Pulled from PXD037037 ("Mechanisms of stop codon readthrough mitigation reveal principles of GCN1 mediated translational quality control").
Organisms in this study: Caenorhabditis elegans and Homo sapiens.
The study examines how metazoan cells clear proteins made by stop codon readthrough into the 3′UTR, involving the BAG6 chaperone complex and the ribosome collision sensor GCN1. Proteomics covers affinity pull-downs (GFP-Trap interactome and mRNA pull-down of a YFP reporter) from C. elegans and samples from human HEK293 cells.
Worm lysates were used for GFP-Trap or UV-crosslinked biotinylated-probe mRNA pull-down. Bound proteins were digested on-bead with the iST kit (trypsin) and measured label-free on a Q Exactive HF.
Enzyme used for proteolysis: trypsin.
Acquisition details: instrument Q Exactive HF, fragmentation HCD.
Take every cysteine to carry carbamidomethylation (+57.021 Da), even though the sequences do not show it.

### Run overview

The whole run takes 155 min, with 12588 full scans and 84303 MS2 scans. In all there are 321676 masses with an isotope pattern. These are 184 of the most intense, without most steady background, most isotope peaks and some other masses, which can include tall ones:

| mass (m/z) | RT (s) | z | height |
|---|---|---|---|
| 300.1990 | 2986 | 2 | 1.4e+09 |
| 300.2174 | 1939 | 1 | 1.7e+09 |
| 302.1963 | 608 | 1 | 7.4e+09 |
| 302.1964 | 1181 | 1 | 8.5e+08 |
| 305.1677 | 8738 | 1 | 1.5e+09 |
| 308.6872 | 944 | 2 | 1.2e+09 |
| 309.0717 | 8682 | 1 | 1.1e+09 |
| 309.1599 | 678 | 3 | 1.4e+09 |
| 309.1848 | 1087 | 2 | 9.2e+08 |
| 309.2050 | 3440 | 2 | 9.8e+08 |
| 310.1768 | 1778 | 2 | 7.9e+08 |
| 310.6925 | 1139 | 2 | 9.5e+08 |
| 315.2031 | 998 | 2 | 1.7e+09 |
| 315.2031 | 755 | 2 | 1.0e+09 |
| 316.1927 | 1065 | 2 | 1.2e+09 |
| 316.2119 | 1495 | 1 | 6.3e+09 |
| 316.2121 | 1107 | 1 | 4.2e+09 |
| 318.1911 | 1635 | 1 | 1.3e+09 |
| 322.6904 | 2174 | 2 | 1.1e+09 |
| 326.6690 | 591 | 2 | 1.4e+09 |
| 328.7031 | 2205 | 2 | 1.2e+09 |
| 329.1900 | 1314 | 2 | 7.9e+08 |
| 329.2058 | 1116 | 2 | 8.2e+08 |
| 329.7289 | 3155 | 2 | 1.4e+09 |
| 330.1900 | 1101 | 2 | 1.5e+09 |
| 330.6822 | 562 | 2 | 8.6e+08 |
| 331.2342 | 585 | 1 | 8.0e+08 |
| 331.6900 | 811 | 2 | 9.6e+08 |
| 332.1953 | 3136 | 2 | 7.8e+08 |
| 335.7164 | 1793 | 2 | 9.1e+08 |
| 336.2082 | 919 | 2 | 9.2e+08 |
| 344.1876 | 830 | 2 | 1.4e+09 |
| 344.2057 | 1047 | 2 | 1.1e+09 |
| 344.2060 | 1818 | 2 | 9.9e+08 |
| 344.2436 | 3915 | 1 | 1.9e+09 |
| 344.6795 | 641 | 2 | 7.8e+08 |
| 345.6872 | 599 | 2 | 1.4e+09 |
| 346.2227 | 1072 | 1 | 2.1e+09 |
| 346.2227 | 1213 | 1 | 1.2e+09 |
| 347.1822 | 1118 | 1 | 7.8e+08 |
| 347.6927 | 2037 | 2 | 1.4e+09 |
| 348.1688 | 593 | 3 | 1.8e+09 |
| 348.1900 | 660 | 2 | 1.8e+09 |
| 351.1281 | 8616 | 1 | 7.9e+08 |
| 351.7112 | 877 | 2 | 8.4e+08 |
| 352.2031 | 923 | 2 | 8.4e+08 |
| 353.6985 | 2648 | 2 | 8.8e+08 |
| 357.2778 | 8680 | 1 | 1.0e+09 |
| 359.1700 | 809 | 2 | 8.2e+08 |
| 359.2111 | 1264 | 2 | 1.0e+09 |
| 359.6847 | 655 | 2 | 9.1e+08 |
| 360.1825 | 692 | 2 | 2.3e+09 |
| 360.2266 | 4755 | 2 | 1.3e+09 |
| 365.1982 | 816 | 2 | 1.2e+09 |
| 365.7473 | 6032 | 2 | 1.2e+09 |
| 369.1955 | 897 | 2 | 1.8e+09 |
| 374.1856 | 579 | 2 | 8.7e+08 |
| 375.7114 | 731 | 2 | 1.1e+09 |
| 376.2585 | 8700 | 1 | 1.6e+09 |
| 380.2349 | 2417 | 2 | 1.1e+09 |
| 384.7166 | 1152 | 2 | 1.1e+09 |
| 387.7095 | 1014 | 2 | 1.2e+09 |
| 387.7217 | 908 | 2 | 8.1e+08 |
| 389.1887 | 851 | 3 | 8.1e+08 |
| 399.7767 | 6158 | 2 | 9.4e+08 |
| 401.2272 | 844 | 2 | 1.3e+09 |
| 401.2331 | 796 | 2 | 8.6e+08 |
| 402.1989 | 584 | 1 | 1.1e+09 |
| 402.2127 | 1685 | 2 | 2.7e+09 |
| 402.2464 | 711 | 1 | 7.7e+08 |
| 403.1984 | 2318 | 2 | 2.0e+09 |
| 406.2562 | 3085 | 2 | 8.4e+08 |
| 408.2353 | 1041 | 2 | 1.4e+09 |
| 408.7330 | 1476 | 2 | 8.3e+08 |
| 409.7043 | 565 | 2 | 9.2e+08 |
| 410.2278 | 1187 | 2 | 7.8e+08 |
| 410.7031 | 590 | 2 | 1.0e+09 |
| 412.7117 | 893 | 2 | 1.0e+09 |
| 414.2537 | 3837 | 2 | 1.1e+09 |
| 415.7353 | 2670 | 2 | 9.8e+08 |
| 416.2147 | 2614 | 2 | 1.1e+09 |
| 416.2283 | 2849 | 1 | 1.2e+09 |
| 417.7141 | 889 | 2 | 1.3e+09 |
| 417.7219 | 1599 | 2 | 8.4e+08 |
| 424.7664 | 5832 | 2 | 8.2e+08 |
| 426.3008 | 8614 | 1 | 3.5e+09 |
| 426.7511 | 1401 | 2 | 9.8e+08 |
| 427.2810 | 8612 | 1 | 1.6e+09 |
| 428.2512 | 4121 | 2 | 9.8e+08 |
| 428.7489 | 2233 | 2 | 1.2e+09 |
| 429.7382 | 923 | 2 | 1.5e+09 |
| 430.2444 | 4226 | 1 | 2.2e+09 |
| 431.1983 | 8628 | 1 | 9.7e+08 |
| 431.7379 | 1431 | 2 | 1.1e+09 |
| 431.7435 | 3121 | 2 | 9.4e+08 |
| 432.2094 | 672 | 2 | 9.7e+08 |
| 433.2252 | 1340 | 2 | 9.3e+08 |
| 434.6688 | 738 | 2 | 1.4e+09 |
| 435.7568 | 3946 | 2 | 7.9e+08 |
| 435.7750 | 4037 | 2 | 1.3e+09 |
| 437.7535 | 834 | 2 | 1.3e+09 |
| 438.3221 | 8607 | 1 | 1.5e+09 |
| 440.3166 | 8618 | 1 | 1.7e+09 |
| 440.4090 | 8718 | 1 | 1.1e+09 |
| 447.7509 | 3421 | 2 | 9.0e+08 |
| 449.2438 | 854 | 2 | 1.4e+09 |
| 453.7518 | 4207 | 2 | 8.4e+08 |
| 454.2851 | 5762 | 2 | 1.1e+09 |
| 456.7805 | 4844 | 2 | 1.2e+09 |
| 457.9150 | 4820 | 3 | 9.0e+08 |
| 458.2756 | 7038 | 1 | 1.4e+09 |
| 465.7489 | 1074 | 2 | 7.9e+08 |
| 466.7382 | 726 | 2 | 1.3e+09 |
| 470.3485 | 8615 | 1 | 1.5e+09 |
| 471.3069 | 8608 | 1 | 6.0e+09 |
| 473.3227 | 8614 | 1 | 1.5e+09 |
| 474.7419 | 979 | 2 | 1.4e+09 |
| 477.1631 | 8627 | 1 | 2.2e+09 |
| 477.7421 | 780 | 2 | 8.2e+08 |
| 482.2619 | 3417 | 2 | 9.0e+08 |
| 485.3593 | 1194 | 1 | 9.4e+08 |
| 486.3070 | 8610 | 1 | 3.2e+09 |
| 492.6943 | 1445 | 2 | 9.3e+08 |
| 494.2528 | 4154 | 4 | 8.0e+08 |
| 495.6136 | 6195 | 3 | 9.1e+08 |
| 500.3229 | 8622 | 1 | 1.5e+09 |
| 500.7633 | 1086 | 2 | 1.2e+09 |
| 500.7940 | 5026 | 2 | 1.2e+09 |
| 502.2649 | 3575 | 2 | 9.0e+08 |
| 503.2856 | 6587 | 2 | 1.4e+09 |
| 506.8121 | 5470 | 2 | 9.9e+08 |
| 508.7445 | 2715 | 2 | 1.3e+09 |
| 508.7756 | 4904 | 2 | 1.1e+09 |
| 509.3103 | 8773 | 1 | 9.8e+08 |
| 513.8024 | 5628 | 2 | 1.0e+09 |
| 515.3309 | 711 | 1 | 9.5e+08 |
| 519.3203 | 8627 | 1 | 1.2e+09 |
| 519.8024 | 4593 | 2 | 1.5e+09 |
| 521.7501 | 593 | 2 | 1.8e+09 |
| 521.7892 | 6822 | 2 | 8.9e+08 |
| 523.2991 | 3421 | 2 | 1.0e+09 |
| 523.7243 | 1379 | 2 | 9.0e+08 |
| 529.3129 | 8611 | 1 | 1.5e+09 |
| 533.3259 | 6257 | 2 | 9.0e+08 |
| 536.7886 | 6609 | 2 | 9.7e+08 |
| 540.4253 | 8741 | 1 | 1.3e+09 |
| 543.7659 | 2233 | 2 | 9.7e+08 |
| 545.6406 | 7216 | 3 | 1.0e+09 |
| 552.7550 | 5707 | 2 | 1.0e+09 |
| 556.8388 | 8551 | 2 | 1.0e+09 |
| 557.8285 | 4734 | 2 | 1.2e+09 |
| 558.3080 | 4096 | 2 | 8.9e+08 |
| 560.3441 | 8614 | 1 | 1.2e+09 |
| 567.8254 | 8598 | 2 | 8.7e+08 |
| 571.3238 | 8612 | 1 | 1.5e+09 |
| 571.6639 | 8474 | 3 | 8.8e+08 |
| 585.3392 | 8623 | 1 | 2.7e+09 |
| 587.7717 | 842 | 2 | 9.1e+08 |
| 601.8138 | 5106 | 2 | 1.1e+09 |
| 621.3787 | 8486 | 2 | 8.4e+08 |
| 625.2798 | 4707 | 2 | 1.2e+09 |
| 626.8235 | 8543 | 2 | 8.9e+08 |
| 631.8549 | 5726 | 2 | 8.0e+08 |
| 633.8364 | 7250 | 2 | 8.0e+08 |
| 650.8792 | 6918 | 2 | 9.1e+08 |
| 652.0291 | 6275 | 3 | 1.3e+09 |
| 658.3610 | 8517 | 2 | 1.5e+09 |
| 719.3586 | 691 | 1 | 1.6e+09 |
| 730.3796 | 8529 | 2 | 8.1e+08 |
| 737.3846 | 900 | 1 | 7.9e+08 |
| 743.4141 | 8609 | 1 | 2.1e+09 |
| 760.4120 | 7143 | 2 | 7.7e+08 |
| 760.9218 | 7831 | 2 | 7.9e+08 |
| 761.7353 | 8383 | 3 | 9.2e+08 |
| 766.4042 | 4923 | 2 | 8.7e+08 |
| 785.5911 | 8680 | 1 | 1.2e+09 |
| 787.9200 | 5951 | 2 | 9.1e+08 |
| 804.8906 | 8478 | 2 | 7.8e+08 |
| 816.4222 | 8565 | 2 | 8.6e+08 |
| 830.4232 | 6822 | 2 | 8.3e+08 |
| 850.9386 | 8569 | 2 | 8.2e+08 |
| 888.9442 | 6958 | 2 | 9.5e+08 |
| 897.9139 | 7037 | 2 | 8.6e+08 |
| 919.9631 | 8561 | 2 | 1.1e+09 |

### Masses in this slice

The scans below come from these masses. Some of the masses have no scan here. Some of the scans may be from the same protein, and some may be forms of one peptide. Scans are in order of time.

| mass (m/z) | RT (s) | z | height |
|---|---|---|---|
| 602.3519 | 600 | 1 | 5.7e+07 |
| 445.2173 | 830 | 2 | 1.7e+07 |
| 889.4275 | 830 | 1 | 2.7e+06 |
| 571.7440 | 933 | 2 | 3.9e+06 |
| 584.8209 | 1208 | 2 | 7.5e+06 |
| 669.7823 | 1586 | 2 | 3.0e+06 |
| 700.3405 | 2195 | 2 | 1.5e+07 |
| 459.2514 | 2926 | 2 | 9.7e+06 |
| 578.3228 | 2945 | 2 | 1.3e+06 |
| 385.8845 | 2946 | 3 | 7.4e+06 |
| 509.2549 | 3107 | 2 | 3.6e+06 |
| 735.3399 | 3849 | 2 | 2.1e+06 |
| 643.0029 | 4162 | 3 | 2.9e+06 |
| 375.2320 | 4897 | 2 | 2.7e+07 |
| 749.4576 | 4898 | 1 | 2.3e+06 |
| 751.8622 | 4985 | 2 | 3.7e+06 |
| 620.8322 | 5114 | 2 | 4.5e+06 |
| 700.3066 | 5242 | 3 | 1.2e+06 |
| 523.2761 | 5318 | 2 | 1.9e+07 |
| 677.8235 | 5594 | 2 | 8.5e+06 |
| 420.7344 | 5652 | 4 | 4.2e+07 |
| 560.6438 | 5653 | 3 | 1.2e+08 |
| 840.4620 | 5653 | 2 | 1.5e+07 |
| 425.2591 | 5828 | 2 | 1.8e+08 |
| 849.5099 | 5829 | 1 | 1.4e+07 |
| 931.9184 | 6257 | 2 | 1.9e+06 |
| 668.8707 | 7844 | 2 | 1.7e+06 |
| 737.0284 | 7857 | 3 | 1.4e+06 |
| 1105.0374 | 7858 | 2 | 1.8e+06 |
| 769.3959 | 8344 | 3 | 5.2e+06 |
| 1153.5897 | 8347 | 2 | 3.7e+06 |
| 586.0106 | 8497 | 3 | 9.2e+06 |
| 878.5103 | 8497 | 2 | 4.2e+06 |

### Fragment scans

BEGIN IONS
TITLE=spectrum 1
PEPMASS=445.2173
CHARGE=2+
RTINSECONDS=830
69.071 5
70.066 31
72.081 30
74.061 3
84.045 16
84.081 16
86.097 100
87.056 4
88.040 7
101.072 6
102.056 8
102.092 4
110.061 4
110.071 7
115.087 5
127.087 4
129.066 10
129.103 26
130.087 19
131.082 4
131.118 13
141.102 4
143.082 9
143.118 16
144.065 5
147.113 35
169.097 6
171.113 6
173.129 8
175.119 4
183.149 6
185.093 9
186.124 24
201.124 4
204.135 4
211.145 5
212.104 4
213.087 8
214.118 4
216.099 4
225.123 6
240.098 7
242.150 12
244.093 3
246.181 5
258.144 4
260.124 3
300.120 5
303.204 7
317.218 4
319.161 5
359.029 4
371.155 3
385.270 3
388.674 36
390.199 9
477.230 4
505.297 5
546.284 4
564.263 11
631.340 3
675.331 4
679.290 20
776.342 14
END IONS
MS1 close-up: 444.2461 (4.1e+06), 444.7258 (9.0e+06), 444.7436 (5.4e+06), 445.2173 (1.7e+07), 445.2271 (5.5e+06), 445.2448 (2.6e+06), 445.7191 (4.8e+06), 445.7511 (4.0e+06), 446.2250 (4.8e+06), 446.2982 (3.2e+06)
Ion assignments:
147.11	y1 +K
319.16	y3 +GD
390.20	y4 +A
477.23	y5 +S
564.26	y6 +S
679.29	y7 +D
776.34	y8 +P
388.67	y8++
211.15	b2 +IP
129.10	y1-H2O
130.09	y1-NH3
183.15	a2
101.07	int. AG-CO
129.07	int. AG
185.09	int. PD-CO
213.09	int. PD
216.10	int. SAG
244.09	int. AGD
300.12	int. PDS
70.07	Imm-P
84.08	Imm-K-NH3
86.10	Imm-L/I
88.04	Imm-D
Possible sequences: {"IPDSSAGDK": "99%"}

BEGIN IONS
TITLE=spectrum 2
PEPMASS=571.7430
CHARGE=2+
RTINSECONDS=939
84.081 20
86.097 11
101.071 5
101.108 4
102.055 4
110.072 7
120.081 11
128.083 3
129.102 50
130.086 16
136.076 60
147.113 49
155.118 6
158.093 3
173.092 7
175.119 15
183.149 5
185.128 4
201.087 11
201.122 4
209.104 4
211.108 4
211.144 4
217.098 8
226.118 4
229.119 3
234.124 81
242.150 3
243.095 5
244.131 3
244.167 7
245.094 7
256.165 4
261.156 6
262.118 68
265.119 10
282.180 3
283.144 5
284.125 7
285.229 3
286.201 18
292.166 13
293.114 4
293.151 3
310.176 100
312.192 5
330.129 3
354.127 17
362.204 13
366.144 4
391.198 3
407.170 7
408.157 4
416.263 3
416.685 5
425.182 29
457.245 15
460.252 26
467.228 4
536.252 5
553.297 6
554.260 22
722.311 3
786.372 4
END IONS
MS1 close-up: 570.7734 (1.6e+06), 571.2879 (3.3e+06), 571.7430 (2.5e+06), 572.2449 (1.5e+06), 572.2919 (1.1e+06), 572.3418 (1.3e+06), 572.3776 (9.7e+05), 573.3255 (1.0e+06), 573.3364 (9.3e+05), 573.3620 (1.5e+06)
Ion assignments:
175.12	y1 +R
460.25	y4 +PST
722.31	y6 +M[+15.9949]D
293.11	b2 +YE
158.09	y1-NH3
786.37	y7-CH4SO
416.69	y7-H2O++
265.12	a2
101.07	Imm-Q
102.06	Imm-E
136.08	Imm-Y
Possible sequences: {"YEQM[+15.9949]DPSTR": "90%"}

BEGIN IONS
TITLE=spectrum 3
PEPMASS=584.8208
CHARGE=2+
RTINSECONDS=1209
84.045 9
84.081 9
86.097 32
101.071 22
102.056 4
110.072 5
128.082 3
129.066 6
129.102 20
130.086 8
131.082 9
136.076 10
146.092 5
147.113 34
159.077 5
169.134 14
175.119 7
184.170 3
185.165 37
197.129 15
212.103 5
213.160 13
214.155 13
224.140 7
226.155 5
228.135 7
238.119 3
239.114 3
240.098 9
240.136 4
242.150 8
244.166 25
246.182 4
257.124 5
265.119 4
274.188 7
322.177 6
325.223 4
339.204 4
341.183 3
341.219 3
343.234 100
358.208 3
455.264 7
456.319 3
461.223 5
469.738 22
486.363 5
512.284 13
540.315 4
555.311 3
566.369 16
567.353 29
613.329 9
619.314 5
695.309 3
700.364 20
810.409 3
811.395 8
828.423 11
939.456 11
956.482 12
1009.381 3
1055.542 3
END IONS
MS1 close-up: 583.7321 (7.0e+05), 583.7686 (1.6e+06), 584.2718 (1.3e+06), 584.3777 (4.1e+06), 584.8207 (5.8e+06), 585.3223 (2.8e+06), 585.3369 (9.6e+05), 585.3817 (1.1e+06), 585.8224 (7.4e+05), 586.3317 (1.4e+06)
Ion assignments:
147.11	y1 +K
244.17	y2 +P
358.21	y3 +N
455.26	y4 +P
512.28	y5 +G
613.33	y6 +T
700.36	y7 +S
828.42	y8 +Q
956.48	y9 +Q
1055.54	y10 +V
213.16	b2 +IV
341.22	b3 +Q
129.10	y1-H2O
130.09	y1-NH3
226.16	y2-H2O
341.18	y3-NH3
810.41	y8-H2O
811.40	y8-NH3
939.46	y9-NH3
469.74	y9-H2O++
185.17	a2
84.05	Imm-Q-NH3
84.08	Imm-K-NH3
86.10	Imm-L/I
101.07	Imm-Q
Possible sequences: {"IVQQSTGPNPK": "99%"}

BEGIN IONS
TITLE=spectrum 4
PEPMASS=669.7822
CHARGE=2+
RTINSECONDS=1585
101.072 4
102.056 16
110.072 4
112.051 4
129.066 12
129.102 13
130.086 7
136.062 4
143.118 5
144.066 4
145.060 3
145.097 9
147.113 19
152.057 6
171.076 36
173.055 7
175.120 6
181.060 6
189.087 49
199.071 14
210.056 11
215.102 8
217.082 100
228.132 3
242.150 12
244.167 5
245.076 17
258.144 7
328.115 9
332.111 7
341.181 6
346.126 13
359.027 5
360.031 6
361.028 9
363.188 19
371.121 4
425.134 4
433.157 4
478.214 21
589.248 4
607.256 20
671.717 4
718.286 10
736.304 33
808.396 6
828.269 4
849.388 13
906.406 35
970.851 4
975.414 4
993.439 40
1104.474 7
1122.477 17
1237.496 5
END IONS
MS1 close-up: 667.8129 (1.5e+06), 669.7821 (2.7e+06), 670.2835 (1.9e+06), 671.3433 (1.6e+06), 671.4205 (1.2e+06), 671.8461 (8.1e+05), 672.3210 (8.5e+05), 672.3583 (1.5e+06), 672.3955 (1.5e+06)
Ion assignments:
147.11	y1 +K
363.19	y3 +SE
478.21	y4 +D
607.26	y5 +E
736.30	y6 +E
849.39	y7 +L
906.41	y8 +G
993.44	y9 +S
1122.48	y10 +E
217.08	b2 +TD
346.13	b3 +E
433.16	b4 +S
129.10	y1-H2O
130.09	y1-NH3
258.14	y2-H2O
589.25	y5-H2O
718.29	y6-H2O
1104.47	y10-H2O
199.07	b2-H2O
328.12	b3-H2O
189.09	a2
145.06	int. SG
245.08	int. DE
332.11	int. DES
102.06	Imm-E
Possible sequences: {"TDESGLEEDSEK": "99%"}

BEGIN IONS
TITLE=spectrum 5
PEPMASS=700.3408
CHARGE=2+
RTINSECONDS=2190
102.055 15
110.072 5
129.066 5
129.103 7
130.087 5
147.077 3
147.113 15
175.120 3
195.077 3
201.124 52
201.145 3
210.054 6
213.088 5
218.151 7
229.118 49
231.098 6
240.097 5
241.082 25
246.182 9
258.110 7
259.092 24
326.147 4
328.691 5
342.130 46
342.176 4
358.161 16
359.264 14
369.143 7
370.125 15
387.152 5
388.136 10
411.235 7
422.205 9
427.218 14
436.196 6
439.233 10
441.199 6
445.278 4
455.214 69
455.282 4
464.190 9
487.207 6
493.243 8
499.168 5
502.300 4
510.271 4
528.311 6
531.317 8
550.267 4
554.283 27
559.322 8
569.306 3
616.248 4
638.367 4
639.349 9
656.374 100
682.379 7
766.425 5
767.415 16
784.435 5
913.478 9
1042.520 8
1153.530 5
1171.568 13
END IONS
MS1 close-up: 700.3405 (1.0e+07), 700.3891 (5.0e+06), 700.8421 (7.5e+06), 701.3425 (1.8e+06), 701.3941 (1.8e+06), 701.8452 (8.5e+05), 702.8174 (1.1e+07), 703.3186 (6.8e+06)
Ion assignments:
147.11	y1 +K
218.15	y2 +A
445.28	y4 +NL
502.30	y5 +G
559.32	y6 +G
656.37	y7 +P
328.69	y7++
784.44	y8 +Q
913.48	y9 +E
1042.52	y10 +E
1171.57	y11 +E
229.12	b2 +VE
358.16	b3 +E
487.21	b4 +E
616.25	b5 +E
129.10	y1-H2O
130.09	y1-NH3
639.35	y7-NH3
767.42	y8-NH3
201.12	a2
231.10	int. EE-CO
240.10	int. EQ-H2O
241.08	int. EE-H2O
258.11	int. EQ
259.09	int. EE
326.15	int. PGGN
342.18	int. GGNL
369.14	int. EEQ-H2O
370.13	int. EEE-H2O
387.15	int. EEQ
388.14	int. EEE
439.23	int. PGGNL
510.27	int. PGGNLA
102.06	Imm-E
Possible sequences: {"VEEEEQPGGNLAK": "99%"}

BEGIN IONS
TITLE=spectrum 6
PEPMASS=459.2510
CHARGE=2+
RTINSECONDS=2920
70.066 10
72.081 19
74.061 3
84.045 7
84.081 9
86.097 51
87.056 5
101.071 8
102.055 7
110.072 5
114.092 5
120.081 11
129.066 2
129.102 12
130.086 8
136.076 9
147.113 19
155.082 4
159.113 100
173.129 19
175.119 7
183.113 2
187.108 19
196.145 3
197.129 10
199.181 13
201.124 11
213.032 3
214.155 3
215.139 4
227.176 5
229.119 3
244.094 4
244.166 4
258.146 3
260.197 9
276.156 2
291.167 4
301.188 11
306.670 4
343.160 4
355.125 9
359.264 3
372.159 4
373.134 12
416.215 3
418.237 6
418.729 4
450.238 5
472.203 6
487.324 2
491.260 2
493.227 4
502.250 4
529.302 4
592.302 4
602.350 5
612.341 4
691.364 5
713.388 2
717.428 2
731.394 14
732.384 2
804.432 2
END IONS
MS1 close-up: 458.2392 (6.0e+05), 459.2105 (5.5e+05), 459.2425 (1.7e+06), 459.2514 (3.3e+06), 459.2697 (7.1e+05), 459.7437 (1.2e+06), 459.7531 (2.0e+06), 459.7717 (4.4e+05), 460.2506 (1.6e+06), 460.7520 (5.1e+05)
Ion assignments:
147.11	y1 +K
260.20	y2 +L
359.26	y3 +V
487.32	y4 +Q
244.17	y4++
602.35	y5 +D
731.39	y6 +E
187.11	b2 +SV
129.10	y1-H2O
130.09	y1-NH3
713.39	y6-H2O
159.11	a2
201.12	int. VE-CO
229.12	int. VE
244.09	int. DQ
343.16	int. DQV
355.13	int. EDQ-H2O
373.13	int. EDQ
472.20	int. VEDQ
72.08	Imm-V
84.05	Imm-E-H2O
84.08	Imm-K-NH3
86.10	Imm-L/I
101.07	Imm-Q
102.06	Imm-E
Possible sequences: {"SVEDQVLK": "99%"}

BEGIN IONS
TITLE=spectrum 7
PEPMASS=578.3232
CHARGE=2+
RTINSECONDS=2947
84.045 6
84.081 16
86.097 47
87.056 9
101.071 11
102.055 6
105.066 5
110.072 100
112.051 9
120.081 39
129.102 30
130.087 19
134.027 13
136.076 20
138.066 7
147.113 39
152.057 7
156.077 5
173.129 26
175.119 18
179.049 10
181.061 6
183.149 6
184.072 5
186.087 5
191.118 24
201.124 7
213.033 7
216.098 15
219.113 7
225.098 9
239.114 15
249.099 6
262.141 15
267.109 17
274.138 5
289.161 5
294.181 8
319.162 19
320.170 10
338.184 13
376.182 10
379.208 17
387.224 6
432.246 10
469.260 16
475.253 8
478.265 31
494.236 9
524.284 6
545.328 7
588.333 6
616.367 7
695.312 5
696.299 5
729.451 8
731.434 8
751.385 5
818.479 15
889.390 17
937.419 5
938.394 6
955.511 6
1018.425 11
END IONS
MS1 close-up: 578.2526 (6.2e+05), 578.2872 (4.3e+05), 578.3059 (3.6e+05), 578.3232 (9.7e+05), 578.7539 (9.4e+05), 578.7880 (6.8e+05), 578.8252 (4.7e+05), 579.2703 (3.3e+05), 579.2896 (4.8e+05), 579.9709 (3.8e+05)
Ion assignments:
147.11	y1 +K
262.14	y2 +D
319.16	y3 +G
432.25	y4 +I
545.33	y5 +L
731.43	y7 +SV
478.27	y9++ +HS
201.12	b2 +SL
338.18	b3 +H
129.10	y1-H2O
130.09	y1-NH3
469.26	y9-H2O++
320.17	b3-H2O
494.24	b5-H2O
173.13	a2
225.10	int. HS
274.14	int. SSV
387.22	int. SSVL
84.08	Imm-K-NH3
86.10	Imm-L/I
110.07	Imm-H
Possible sequences: {"SLHSSVLIGDK": "99%"}

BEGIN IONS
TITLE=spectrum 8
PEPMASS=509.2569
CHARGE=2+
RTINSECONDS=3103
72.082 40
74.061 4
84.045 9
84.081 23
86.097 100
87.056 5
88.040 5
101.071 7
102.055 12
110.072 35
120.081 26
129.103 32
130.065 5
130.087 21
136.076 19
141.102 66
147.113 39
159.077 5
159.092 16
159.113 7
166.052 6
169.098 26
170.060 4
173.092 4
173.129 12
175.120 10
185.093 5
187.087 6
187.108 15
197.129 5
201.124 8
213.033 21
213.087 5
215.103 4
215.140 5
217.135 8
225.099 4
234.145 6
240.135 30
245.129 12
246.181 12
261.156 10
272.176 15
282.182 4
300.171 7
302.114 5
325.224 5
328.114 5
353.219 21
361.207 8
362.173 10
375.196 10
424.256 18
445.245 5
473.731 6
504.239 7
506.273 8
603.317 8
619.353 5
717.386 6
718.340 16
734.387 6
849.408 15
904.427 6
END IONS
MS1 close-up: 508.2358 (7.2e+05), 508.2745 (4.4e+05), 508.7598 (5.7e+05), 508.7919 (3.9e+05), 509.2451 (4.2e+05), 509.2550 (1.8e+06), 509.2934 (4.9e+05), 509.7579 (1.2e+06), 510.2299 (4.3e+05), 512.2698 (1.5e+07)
Ion assignments:
147.11	y1 +K
261.16	y2 +N
375.20	y3 +N
504.24	y4 +E
603.32	y5 +V
718.34	y6 +D
904.43	y7 +W
300.17	b2 +IW
129.10	y1-H2O
130.09	y1-NH3
272.18	a2
72.08	Imm-V
84.05	Imm-E-H2O
84.08	Imm-K-NH3
86.10	Imm-L/I
87.06	Imm-N
88.04	Imm-D
102.06	Imm-E
159.09	Imm-W
Possible sequences: {"IWDVENNK": "99%"}

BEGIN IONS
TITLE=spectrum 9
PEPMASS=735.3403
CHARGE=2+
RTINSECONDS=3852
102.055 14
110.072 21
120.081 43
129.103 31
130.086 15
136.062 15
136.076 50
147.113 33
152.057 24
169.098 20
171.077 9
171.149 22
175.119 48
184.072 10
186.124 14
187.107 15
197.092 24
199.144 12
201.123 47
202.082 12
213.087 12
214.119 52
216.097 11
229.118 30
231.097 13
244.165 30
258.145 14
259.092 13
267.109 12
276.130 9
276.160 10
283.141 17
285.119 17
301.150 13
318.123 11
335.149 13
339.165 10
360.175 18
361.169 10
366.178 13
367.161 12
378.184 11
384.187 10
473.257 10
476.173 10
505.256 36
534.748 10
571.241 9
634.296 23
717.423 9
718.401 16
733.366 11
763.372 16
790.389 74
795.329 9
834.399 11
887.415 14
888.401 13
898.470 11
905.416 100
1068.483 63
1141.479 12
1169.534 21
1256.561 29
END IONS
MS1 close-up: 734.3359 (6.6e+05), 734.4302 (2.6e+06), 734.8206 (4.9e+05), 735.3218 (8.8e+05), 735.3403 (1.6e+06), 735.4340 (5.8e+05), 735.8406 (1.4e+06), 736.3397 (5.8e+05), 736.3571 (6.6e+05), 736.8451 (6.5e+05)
Ion assignments:
175.12	y1 +R
335.15	y2 +C
505.26	y4 +GL
634.30	y5 +E
733.37	y6 +V
790.39	y7 +G
905.42	y8 +N[+0.9840]
1068.48	y9 +Y
534.75	y9++
1169.53	y10 +T
1256.56	y11 +S
214.12	b2 +VN
301.15	b3 +S
318.12	y2-NH3
887.42	y8-H2O
197.09	b2-NH3
283.14	b3-H2O
384.19	b4-H2O
186.12	a2
184.07	int. NS-H2O
201.12	int. VE-CO
202.08	int. NS
229.12	int. VE
102.06	Imm-E
136.08	Imm-Y
Possible sequences: {"VNSTYN[+0.9840]GVEGLCR": "99%"}

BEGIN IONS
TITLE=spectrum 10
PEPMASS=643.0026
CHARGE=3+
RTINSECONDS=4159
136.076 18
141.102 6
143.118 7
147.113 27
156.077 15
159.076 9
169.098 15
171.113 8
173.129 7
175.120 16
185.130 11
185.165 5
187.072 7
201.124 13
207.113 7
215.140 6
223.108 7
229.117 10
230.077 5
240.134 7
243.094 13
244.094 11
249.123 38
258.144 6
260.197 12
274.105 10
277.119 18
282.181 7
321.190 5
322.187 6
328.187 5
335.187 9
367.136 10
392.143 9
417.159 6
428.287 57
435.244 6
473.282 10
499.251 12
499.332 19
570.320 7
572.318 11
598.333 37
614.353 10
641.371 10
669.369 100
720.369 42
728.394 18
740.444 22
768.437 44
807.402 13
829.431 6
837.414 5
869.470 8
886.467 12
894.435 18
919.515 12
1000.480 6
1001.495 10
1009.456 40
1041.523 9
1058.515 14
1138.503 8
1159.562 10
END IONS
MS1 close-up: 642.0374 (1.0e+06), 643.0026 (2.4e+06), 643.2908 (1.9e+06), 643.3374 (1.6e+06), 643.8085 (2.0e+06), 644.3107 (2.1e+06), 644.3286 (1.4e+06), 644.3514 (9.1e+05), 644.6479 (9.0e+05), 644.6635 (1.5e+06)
Ion assignments:
147.11	y1 +K
260.20	y2 +L
428.29	y4 +PA
499.33	y5 +A
614.35	y6 +D
728.39	y7 +N
886.47	y9 +GT
1001.50	y10 +D
1058.52	y11 +G
1159.56	y12 +T
598.33	b5
669.37	b6 +A
335.19	b6++
768.44	b7 +V
435.24	b8++ +T
1041.52	b10 +GD
641.37	a6
740.44	a7
141.10	int. AP-CO
143.12	int. VA-CO
159.08	int. TG
169.10	int. AP
171.11	int. VA
173.13	int. VT-CO
185.13	int. AL
187.07	int. DA
201.12	int. VT
229.12	int. EV
230.08	int. ND
240.13	int. APA
258.14	int. VTG
274.11	int. TGD
282.18	int. PAL
328.19	int. EVV
Possible sequences: {"NREVVAVTGDGTNDAPALK": "99%"}
Probably co-isolated: FEDSSPETAFR, 2+, precursor 643.29. Ions: y1 175.12, b2 277.12, y2 322.19, b3 392.14, y6 720.37, y7 807.40, y8 894.44, y9 1009.46, y10 1138.50

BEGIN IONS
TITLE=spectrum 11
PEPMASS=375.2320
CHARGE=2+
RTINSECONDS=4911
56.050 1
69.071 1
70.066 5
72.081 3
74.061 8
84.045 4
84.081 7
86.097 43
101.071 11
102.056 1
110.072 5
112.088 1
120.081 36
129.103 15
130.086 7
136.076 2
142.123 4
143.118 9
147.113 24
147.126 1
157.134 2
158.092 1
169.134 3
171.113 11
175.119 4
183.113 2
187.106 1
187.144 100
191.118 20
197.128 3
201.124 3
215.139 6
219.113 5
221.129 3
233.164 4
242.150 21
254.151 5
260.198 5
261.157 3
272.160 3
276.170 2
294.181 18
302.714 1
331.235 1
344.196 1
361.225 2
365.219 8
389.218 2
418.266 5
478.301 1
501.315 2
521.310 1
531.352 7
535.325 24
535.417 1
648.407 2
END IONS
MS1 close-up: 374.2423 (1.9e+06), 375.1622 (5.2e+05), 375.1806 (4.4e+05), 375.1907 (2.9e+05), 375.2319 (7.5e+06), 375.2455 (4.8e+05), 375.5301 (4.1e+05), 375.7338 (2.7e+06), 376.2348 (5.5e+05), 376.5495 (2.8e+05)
Ion assignments:
147.11	y1 +K
294.18	y2 +F
365.22	y3 +A
478.30	y4 +L
535.33	y5 +G
648.41	y6 +I
215.14	b2 +TI
272.16	b3 +G
129.10	y1-H2O
130.09	y1-NH3
276.17	y2-H2O
197.13	b2-H2O
254.15	b3-H2O
74.06	a1
187.14	a2
143.12	int. IG-CO
171.11	int. IG
191.12	int. AF-CO
219.11	int. AF
242.15	int. GLA
389.22	int. GLAF
84.08	Imm-K-NH3
86.10	Imm-L/I
120.08	Imm-F
Possible sequences: {"TIGLAFK": "99%"}

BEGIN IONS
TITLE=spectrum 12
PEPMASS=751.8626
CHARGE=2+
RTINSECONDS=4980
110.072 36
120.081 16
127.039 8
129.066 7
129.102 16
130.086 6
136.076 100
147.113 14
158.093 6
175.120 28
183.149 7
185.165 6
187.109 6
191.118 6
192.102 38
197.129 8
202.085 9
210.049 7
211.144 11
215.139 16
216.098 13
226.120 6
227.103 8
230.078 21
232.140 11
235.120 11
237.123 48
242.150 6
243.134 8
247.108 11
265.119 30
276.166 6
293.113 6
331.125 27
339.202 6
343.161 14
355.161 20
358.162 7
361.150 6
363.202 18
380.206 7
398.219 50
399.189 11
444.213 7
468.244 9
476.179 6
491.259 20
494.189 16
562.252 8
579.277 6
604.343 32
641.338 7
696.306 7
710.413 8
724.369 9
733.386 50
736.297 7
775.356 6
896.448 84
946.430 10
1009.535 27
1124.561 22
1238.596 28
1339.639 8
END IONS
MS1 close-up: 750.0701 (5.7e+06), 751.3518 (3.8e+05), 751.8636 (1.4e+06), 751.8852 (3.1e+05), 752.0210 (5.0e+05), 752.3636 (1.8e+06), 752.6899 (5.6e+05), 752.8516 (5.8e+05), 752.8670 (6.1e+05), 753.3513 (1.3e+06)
Ion assignments:
175.12	y1 +R
276.17	y2 +T
363.20	y3 +S
491.26	y4 +Q
604.34	y5 +L
733.39	y6 +E
896.45	y7 +Y
1009.54	y8 +L
1124.56	y9 +D
1238.60	y10 +N
265.12	b2 +YT
494.19	b4 +ND
158.09	y1-NH3
247.11	b2-H2O
361.15	b3-H2O
476.18	b4-H2O
237.12	a2
202.09	int. ND-CO
215.14	int. EL-CO
216.10	int. TN
230.08	int. ND
242.15	int. LQ
243.13	int. EL
293.11	int. YE
331.13	int. TND
343.16	int. NDL
444.21	int. TNDL
136.08	Imm-Y
Possible sequences: {"YTNDLYELQSTR": "99%"}

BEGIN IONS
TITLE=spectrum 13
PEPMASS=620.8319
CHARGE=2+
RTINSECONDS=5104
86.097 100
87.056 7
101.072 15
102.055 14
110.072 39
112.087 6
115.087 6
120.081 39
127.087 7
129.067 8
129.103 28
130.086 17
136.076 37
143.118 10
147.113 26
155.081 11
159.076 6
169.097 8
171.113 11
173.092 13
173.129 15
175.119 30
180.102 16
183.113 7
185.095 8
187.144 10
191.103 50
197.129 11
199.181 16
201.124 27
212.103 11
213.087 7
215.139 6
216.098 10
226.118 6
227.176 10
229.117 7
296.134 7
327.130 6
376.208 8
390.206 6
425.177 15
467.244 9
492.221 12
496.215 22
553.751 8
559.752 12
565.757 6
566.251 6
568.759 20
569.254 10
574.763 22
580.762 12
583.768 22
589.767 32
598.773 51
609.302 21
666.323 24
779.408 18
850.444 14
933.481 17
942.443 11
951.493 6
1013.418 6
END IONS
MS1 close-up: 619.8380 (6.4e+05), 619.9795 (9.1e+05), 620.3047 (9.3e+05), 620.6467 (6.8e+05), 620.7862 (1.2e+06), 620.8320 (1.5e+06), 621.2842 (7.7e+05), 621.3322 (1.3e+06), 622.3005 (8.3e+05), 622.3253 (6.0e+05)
Ion assignments:
191.10	y2 +TA
159.08	b2 +AS
296.13	b3 +H
425.18	b4 +E
496.22	b5 +A
609.30	b6 +I
666.32	b7 +G
779.41	b8 +L
390.21	b8++
850.44	b9 +A
951.49	b10 +T
173.09	y2-H2O
933.48	b10-H2O
467.24	b10-H2O++
86.10	Imm-L/I
102.06	Imm-E
110.07	Imm-H
Possible sequences: {"ASHEAIGLATVTA": "99%"}

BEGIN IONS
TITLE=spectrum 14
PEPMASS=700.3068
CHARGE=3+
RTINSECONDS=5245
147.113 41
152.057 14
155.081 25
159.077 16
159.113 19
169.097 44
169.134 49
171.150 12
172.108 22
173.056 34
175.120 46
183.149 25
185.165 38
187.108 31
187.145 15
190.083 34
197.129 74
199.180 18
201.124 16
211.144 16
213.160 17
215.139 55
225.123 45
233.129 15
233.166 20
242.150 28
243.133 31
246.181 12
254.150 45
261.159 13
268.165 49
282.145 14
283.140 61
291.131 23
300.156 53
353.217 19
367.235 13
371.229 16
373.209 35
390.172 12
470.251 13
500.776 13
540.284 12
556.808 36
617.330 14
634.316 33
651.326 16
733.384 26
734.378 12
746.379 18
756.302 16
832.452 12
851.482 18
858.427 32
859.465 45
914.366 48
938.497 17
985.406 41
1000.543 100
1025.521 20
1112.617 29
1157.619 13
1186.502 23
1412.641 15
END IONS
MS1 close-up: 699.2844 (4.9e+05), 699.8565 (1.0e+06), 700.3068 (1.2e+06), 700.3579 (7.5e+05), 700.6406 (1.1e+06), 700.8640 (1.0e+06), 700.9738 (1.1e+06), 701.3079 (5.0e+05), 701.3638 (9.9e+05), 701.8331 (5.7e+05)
Ion assignments:
147.11	y1 +K
470.25	y3 +HW
858.43	y6 +PYQ
243.13	b2 +LE
390.17	b3 +M[+15.9949]
225.12	b2-H2O
215.14	a2
Possible sequences: {"LEM[+15.9949]VACQYDDPYQHWK": "90%"}

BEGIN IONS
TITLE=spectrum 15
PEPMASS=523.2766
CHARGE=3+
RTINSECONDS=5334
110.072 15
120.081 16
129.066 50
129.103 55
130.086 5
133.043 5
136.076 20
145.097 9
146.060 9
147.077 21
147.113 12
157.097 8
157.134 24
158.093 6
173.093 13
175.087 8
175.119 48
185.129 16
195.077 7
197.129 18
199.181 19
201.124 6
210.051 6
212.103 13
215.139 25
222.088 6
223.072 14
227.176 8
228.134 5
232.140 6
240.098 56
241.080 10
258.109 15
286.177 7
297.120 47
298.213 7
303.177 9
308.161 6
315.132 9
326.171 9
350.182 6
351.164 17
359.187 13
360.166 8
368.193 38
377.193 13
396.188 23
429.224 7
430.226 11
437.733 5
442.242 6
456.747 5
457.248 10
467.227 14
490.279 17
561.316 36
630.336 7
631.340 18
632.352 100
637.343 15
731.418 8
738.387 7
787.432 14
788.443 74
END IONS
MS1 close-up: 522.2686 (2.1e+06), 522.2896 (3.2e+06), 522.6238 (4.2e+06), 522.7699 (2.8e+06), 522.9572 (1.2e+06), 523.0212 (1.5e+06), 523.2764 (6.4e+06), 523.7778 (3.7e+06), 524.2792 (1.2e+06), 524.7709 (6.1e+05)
Ion assignments: -
Possible sequences: no confident match

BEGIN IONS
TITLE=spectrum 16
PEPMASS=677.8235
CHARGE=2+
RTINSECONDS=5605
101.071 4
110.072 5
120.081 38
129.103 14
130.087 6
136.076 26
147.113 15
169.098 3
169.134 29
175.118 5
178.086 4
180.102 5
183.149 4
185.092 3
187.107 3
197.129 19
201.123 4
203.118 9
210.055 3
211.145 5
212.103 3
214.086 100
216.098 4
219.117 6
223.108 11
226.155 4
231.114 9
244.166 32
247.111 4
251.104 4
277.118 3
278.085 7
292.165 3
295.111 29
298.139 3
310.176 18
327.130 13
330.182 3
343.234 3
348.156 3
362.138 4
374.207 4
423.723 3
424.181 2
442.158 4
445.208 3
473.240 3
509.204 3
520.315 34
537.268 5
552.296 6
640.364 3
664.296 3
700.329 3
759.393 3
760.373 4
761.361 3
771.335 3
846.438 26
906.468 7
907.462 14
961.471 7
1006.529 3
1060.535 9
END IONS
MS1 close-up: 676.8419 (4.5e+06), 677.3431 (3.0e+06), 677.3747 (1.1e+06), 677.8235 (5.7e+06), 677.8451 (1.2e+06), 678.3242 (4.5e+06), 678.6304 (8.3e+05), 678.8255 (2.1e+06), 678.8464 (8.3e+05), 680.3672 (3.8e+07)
Ion assignments:
147.11	y1 +K
310.18	y2 +Y
520.32	y4 +PI
846.44	y7 +PND
423.72	y7++
961.47	y8 +D
1060.54	y9 +V
295.11	b2 +FM[+15.9949]
509.20	b4 +VD
129.10	y1-H2O
130.09	y1-NH3
292.17	y2-H2O
231.11	b2-CH4SO
330.18	b3-CH4SO
445.21	b4-CH4SO
771.34	b7-CH4SO
327.13	int. DPN
362.14	int. M[+15.9949]VD
374.21	int. PIY
424.18	int. PNDP
442.16	int. DPND
537.27	int. PNDPI
700.33	int. PNDPIY
120.08	Imm-F
136.08	Imm-Y
Possible sequences: {"FM[+15.9949]VDPNDPIYK": "99%"}

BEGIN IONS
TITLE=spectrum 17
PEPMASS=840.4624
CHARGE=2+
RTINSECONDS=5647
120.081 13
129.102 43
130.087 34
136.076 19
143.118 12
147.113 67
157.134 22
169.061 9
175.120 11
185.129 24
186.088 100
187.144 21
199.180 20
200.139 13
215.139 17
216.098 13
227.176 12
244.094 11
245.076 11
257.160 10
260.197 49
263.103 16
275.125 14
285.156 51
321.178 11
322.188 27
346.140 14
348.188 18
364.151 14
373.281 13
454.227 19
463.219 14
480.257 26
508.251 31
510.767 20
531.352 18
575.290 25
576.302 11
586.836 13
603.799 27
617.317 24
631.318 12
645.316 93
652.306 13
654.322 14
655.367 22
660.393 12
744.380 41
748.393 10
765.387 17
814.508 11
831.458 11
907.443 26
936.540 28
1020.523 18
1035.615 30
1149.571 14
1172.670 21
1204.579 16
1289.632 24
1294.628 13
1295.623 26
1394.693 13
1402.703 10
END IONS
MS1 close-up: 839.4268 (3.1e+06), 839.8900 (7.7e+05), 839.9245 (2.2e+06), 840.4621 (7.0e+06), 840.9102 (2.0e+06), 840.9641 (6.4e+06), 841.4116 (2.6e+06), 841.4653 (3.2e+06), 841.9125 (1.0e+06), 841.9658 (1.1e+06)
Ion assignments:
147.11	y1 +K
260.20	y2 +L
373.28	y3 +L
531.35	y5 +GT
660.39	y6 +E
936.54	y8 +YL
1035.62	y9 +V
1172.67	y10 +H
586.84	y10++
655.37	y11++ +H
748.39	y13++ +AD
185.13	b2 +AL
508.25	b5 +ADH
645.32	b6 +H
744.38	b7 +V
907.44	b8 +Y
454.23	b8++
1020.52	b9 +L
510.77	b9++
1149.57	b10 +E
575.29	b10++
603.80	b11++ +G
654.32	b12++ +T
129.10	y1-H2O
130.09	y1-NH3
1289.63	b12-H2O
1402.70	b13-H2O
157.13	a2
480.26	a5
617.32	a6
831.46	precursor-H2O++
187.14	int. TL-CO
199.18	int. LL-CO
215.14	int. TL
227.18	int. LL
275.13	int. HH
463.22	int. YLEG
136.08	Imm-Y
Possible sequences: {"ALADHHVYLEGTLLK": "99%"}

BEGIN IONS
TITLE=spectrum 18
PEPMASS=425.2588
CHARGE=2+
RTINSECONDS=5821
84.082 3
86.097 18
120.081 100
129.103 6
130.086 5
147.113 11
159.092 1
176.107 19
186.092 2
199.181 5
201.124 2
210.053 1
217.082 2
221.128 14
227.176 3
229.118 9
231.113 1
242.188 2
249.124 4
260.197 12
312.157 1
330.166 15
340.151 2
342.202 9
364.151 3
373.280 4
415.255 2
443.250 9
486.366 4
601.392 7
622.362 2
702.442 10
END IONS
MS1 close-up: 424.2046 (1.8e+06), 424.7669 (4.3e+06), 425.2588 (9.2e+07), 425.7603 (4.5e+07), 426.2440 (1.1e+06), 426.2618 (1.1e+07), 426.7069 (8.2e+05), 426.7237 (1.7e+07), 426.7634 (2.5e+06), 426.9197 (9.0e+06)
Ion assignments:
147.11	y1 +K
260.20	y2 +I
373.28	y3 +L
486.37	y4 +L
601.39	y5 +D
702.44	y6 +T
249.12	b2 +FT
364.15	b3 +D
129.10	y1-H2O
130.09	y1-NH3
242.19	y2-H2O
231.11	b2-H2O
221.13	a2
199.18	int. LL-CO
201.12	int. DL-CO
217.08	int. TD
227.18	int. LL
229.12	int. DL
312.16	int. TDL-H2O
330.17	int. TDL
342.20	int. DLL
443.25	int. TDLL
84.08	Imm-K-NH3
86.10	Imm-L/I
120.08	Imm-F
Possible sequences: {"FTDLLIK": "99%"}

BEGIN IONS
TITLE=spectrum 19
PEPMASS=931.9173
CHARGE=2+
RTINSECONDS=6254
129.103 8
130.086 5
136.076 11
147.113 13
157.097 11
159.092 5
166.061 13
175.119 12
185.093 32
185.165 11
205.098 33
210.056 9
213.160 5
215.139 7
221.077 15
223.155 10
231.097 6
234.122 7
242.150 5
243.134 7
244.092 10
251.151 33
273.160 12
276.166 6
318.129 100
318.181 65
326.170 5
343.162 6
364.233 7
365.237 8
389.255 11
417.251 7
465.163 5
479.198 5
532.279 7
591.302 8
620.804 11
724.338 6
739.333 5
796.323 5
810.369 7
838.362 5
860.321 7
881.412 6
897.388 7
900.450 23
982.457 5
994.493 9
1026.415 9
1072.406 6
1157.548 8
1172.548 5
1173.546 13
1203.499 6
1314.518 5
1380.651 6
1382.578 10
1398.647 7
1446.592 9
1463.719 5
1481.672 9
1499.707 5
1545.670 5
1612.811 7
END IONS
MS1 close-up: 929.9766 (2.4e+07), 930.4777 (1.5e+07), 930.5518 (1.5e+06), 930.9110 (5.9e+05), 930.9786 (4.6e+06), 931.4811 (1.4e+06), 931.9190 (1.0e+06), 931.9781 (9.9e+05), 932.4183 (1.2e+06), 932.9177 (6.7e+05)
Ion assignments:
221.08	y2 +SD
318.13	y3 +P
465.16	y4 +M[+15.9949]
860.32	y8
1203.50	y11 +IET
1446.59	y13 +DQ
205.10	b2 +FG
318.18	b3 +L
417.25	b4 +V
532.28	b5 +D
1398.65	b13
796.32	y8-CH4SO
1026.42	y10-CH4SO
1072.41	y10-H2O
1314.52	y12-NH3
1382.58	y13-CH4SO
1380.65	b13-H2O
389.26	a4
343.16	int. VDQ
Possible sequences: {"FGLVDQIETHNGSM[+15.9949]PSD": "99%"}

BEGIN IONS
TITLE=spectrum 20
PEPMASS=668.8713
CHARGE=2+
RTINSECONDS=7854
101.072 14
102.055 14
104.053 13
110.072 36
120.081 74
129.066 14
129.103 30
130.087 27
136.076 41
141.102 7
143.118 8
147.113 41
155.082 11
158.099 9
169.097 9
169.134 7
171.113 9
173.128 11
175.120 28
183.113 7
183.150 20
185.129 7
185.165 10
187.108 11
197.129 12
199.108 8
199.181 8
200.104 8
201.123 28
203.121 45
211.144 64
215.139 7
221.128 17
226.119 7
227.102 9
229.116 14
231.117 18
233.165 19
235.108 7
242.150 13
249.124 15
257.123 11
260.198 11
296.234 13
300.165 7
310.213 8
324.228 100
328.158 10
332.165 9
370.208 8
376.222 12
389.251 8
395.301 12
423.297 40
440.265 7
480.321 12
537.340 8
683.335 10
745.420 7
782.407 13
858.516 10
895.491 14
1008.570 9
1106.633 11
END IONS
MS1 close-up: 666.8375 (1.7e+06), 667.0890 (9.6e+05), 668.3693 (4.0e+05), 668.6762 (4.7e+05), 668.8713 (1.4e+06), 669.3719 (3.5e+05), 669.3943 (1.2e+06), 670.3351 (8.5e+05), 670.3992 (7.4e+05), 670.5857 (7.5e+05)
Ion assignments:
147.11	y1 +K
376.22	y4 +SAA
745.42	y7 +QQI
858.52	y8 +L
1106.63	y10 +TF
231.12	b2 +MV
332.17	b3 +T
129.10	y1-H2O
130.09	y1-NH3
201.12	y2-NH3
203.12	a2
370.21	int. LQQ
101.07	Imm-Q
104.05	Imm-M
120.08	Imm-F
Possible sequences: {"MVTFLQQISAAK": "99%"}

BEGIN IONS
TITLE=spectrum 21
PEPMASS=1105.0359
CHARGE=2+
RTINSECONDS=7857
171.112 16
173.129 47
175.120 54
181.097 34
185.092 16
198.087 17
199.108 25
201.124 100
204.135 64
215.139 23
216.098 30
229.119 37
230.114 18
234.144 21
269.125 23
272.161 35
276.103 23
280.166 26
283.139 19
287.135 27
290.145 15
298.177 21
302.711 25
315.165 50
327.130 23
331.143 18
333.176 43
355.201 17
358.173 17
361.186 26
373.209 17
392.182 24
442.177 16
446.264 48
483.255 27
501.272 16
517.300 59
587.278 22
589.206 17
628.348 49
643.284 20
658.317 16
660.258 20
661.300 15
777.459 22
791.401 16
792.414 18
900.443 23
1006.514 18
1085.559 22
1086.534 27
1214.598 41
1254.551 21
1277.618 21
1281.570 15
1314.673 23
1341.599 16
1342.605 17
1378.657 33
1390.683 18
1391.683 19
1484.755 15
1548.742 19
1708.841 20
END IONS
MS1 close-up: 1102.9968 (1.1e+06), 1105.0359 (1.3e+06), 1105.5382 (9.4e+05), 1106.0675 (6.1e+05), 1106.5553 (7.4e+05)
Ion assignments:
204.14	y2 +GK
333.18	y3 +E
446.26	y4 +L
517.30	y5 +A
777.46	y7 +FL
1006.51	y10 +GGD
1378.66	y13 +M[+15.9949]QP
1548.74	y15 +GI
201.12	b2 +SI
272.16	b3 +A
373.21	b4 +T
501.27	b5 +Q
661.30	b6 +C
315.17	y3-H2O
1085.56	y11-H2O
1086.53	y11-NH3
1214.60	y12-NH3
1314.67	y13-CH4SO
355.20	b4-H2O
483.26	b5-H2O
643.28	b6-H2O
173.13	a2
171.11	int. GI
230.11	int. TQ
276.10	int. M[+15.9949]Q
283.14	int. QPG
327.13	int. PGGD
331.14	int. CGI
Possible sequences: {"SIATQCGIM[+15.9949]QPGGDFLALEGK": "99%"}

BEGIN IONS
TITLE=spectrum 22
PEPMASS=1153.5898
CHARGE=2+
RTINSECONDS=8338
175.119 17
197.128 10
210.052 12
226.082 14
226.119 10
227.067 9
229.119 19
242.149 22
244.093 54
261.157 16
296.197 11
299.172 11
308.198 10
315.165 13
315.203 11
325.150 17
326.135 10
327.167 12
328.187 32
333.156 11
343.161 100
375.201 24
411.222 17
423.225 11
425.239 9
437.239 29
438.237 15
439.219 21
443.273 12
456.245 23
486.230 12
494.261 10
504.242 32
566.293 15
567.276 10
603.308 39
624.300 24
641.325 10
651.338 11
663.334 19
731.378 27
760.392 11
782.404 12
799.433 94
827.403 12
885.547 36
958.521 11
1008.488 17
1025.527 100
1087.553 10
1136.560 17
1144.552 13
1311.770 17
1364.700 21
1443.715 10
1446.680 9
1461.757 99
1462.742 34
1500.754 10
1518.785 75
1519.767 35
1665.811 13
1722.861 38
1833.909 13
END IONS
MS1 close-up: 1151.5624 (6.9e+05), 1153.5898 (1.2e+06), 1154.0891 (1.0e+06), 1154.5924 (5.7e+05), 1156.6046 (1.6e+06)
Ion assignments:
261.16	y2 +NK
375.20	y3 +N
504.24	y4 +E
603.31	y5 +V
799.43	y7 +PV
1025.53	y9 +PE
1364.70	y12 +PIE
1461.76	y13 +P
731.38	y13++
1518.79	y14 +G
1722.86	y16 +GF
244.09	b2 +QD
343.16	b3 +V
456.25	b4 +I
641.33	b6 +QG
486.23	y4-H2O
782.40	y7-NH3
1008.49	y9-NH3
1136.56	y10-H2O
1500.75	y14-H2O
1833.91	y17-NH3
226.08	b2-H2O
227.07	b2-NH3
325.15	b3-H2O
326.14	b3-NH3
438.24	b4-H2O
439.22	b4-NH3
566.29	b5-H2O
567.28	b5-NH3
624.30	b6-NH3
827.40	b8-H2O
315.17	a3
197.13	int. PV
229.12	int. VE
242.15	int. IQ
296.20	int. PVV
299.17	int. IQG
308.20	int. PPI
328.19	int. DVI
333.16	int. QGF
423.23	int. PEPV
425.24	int. EPVV
437.24	int. PPIE
651.34	int. PEPVVE
663.33	int. PPIEPE
Possible sequences: {"QDVIQGFGPPIEPEPVVENNK": "99%"}

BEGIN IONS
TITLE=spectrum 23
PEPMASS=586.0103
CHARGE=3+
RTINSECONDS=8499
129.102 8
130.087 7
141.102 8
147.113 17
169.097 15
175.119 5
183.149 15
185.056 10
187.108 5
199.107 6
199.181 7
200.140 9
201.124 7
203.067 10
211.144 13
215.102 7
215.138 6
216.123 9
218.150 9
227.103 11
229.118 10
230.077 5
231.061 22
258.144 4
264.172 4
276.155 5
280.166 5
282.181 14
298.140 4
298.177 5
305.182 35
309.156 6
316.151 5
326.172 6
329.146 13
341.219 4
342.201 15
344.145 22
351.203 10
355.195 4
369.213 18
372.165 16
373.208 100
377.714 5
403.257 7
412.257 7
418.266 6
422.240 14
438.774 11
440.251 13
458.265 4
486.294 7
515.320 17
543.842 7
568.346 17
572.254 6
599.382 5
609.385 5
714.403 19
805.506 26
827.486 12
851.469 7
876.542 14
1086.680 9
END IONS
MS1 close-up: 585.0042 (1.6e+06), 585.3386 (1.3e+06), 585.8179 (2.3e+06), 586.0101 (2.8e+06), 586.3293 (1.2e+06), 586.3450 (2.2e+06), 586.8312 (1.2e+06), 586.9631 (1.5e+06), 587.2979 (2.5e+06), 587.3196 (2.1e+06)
Ion assignments:
175.12	y1 +R
609.39	y5
805.51	y7 +PV
403.26	y7++
876.54	y8 +A
438.77	y8++
1086.68	y10 +PI
543.84	y10++
215.10	b2 +VD
329.15	b3 +N
187.11	a2
Possible sequences: {"VDNLLDPIAPVHAILR": "90%"}

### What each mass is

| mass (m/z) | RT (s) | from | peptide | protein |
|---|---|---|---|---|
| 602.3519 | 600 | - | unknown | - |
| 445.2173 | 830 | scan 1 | IPDSSAGDK | Protein PET100 homolog, mitochondrial (Q9NAA4) |
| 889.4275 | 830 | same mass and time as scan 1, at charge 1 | IPDSSAGDK | Protein PET100 homolog, mitochondrial (Q9NAA4) |
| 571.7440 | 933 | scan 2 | YEQM[+15.9949]DPSTR | mca-2 |
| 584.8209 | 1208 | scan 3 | IVQQSTGPNPK | hcf-1 |
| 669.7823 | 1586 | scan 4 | TDESGLEEDSEK | hcf-1 |
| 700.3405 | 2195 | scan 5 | VEEEEQPGGNLAK | gly-5 |
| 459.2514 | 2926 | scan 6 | SVEDQVLK | nst-1 |
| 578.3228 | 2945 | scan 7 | SLHSSVLIGDK | hcf-1 |
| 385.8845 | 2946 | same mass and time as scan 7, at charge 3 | SLHSSVLIGDK | hcf-1 |
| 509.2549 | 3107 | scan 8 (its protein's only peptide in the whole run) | IWDVENNK | mlst-8 (rests on one peptide) |
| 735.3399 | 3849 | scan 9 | VNSTYN[+0.9840]GVEGLCR | mca-2 |
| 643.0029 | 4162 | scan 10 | NREVVAVTGDGTNDAPALK | mca-2 |
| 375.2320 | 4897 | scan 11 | TIGLAFK | mca-2 |
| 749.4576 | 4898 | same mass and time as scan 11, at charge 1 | TIGLAFK | mca-2 |
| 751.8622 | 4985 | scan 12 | YTNDLYELQSTR | hcf-1 |
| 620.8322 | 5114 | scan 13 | ASHEAIGLATVTA | aldo-2 |
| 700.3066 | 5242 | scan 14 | LEM[+15.9949]VACQYDDPYQHWK | gly-5 |
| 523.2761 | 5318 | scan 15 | unknown | - |
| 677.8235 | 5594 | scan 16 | FM[+15.9949]VDPNDPIYK | gly-5 |
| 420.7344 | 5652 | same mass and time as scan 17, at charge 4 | ALADHHVYLEGTLLK | aldo-2 |
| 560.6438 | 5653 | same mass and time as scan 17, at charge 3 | ALADHHVYLEGTLLK | aldo-2 |
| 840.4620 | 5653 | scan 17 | ALADHHVYLEGTLLK | aldo-2 |
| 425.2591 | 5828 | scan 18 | FTDLLIK | aldo-2 |
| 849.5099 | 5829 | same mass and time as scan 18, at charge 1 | FTDLLIK | aldo-2 |
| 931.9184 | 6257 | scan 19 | FGLVDQIETHNGSM[+15.9949]PSD | clpp-1 |
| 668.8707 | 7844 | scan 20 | MVTFLQQISAAK | eif-3.j |
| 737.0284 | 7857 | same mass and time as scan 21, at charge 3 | SIATQCGIM[+15.9949]QPGGDFLALEGK | mca-2 |
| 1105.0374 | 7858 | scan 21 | SIATQCGIM[+15.9949]QPGGDFLALEGK | mca-2 |
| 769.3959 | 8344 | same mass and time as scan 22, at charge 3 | QDVIQGFGPPIEPEPVVENNK | gly-5 |
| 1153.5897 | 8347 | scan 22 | QDVIQGFGPPIEPEPVVENNK | gly-5 |
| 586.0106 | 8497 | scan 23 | VDNLLDPIAPVHAILR | nst-1 |
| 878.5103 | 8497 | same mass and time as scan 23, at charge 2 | VDNLLDPIAPVHAILR | nst-1 |

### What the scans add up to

- Scans 2, 9, 10, 11 and 21: 5 peptides of Calcium-transporting ATPase (mca-2, O76833). These scans cover residues 29-41, 453-461, 597-603, 678-698 and 749-767 of its 1158 residues.
- Scans 3, 4, 7 and 12: 4 peptides of Host cell factor homolog hcf-1 (hcf-1, G5EC23). These scans cover residues 32-42, 117-128, 270-280 and 518-529 of its 782 residues.
- Scans 5, 14, 16 and 22: 4 peptides of Polypeptide N-acetylgalactosaminyltransferase 5 (gly-5, Q95ZJ1). These scans cover residues 59-92, 95-105 and 593-608 of its 626 residues.
- Scans 6 and 23: 2 peptides of Guanine nucleotide-binding protein-like 3 homolog (nst-1, Q21086). These scans cover residues 167-174 and 335-350 of its 556 residues.
- Scans 13, 17 and 18: 3 peptides of Fructose-bisphosphate aldolase 2 (aldo-2, P46563). These scans cover residues 97-103, 219-233 and 247-259 of its 366 residues.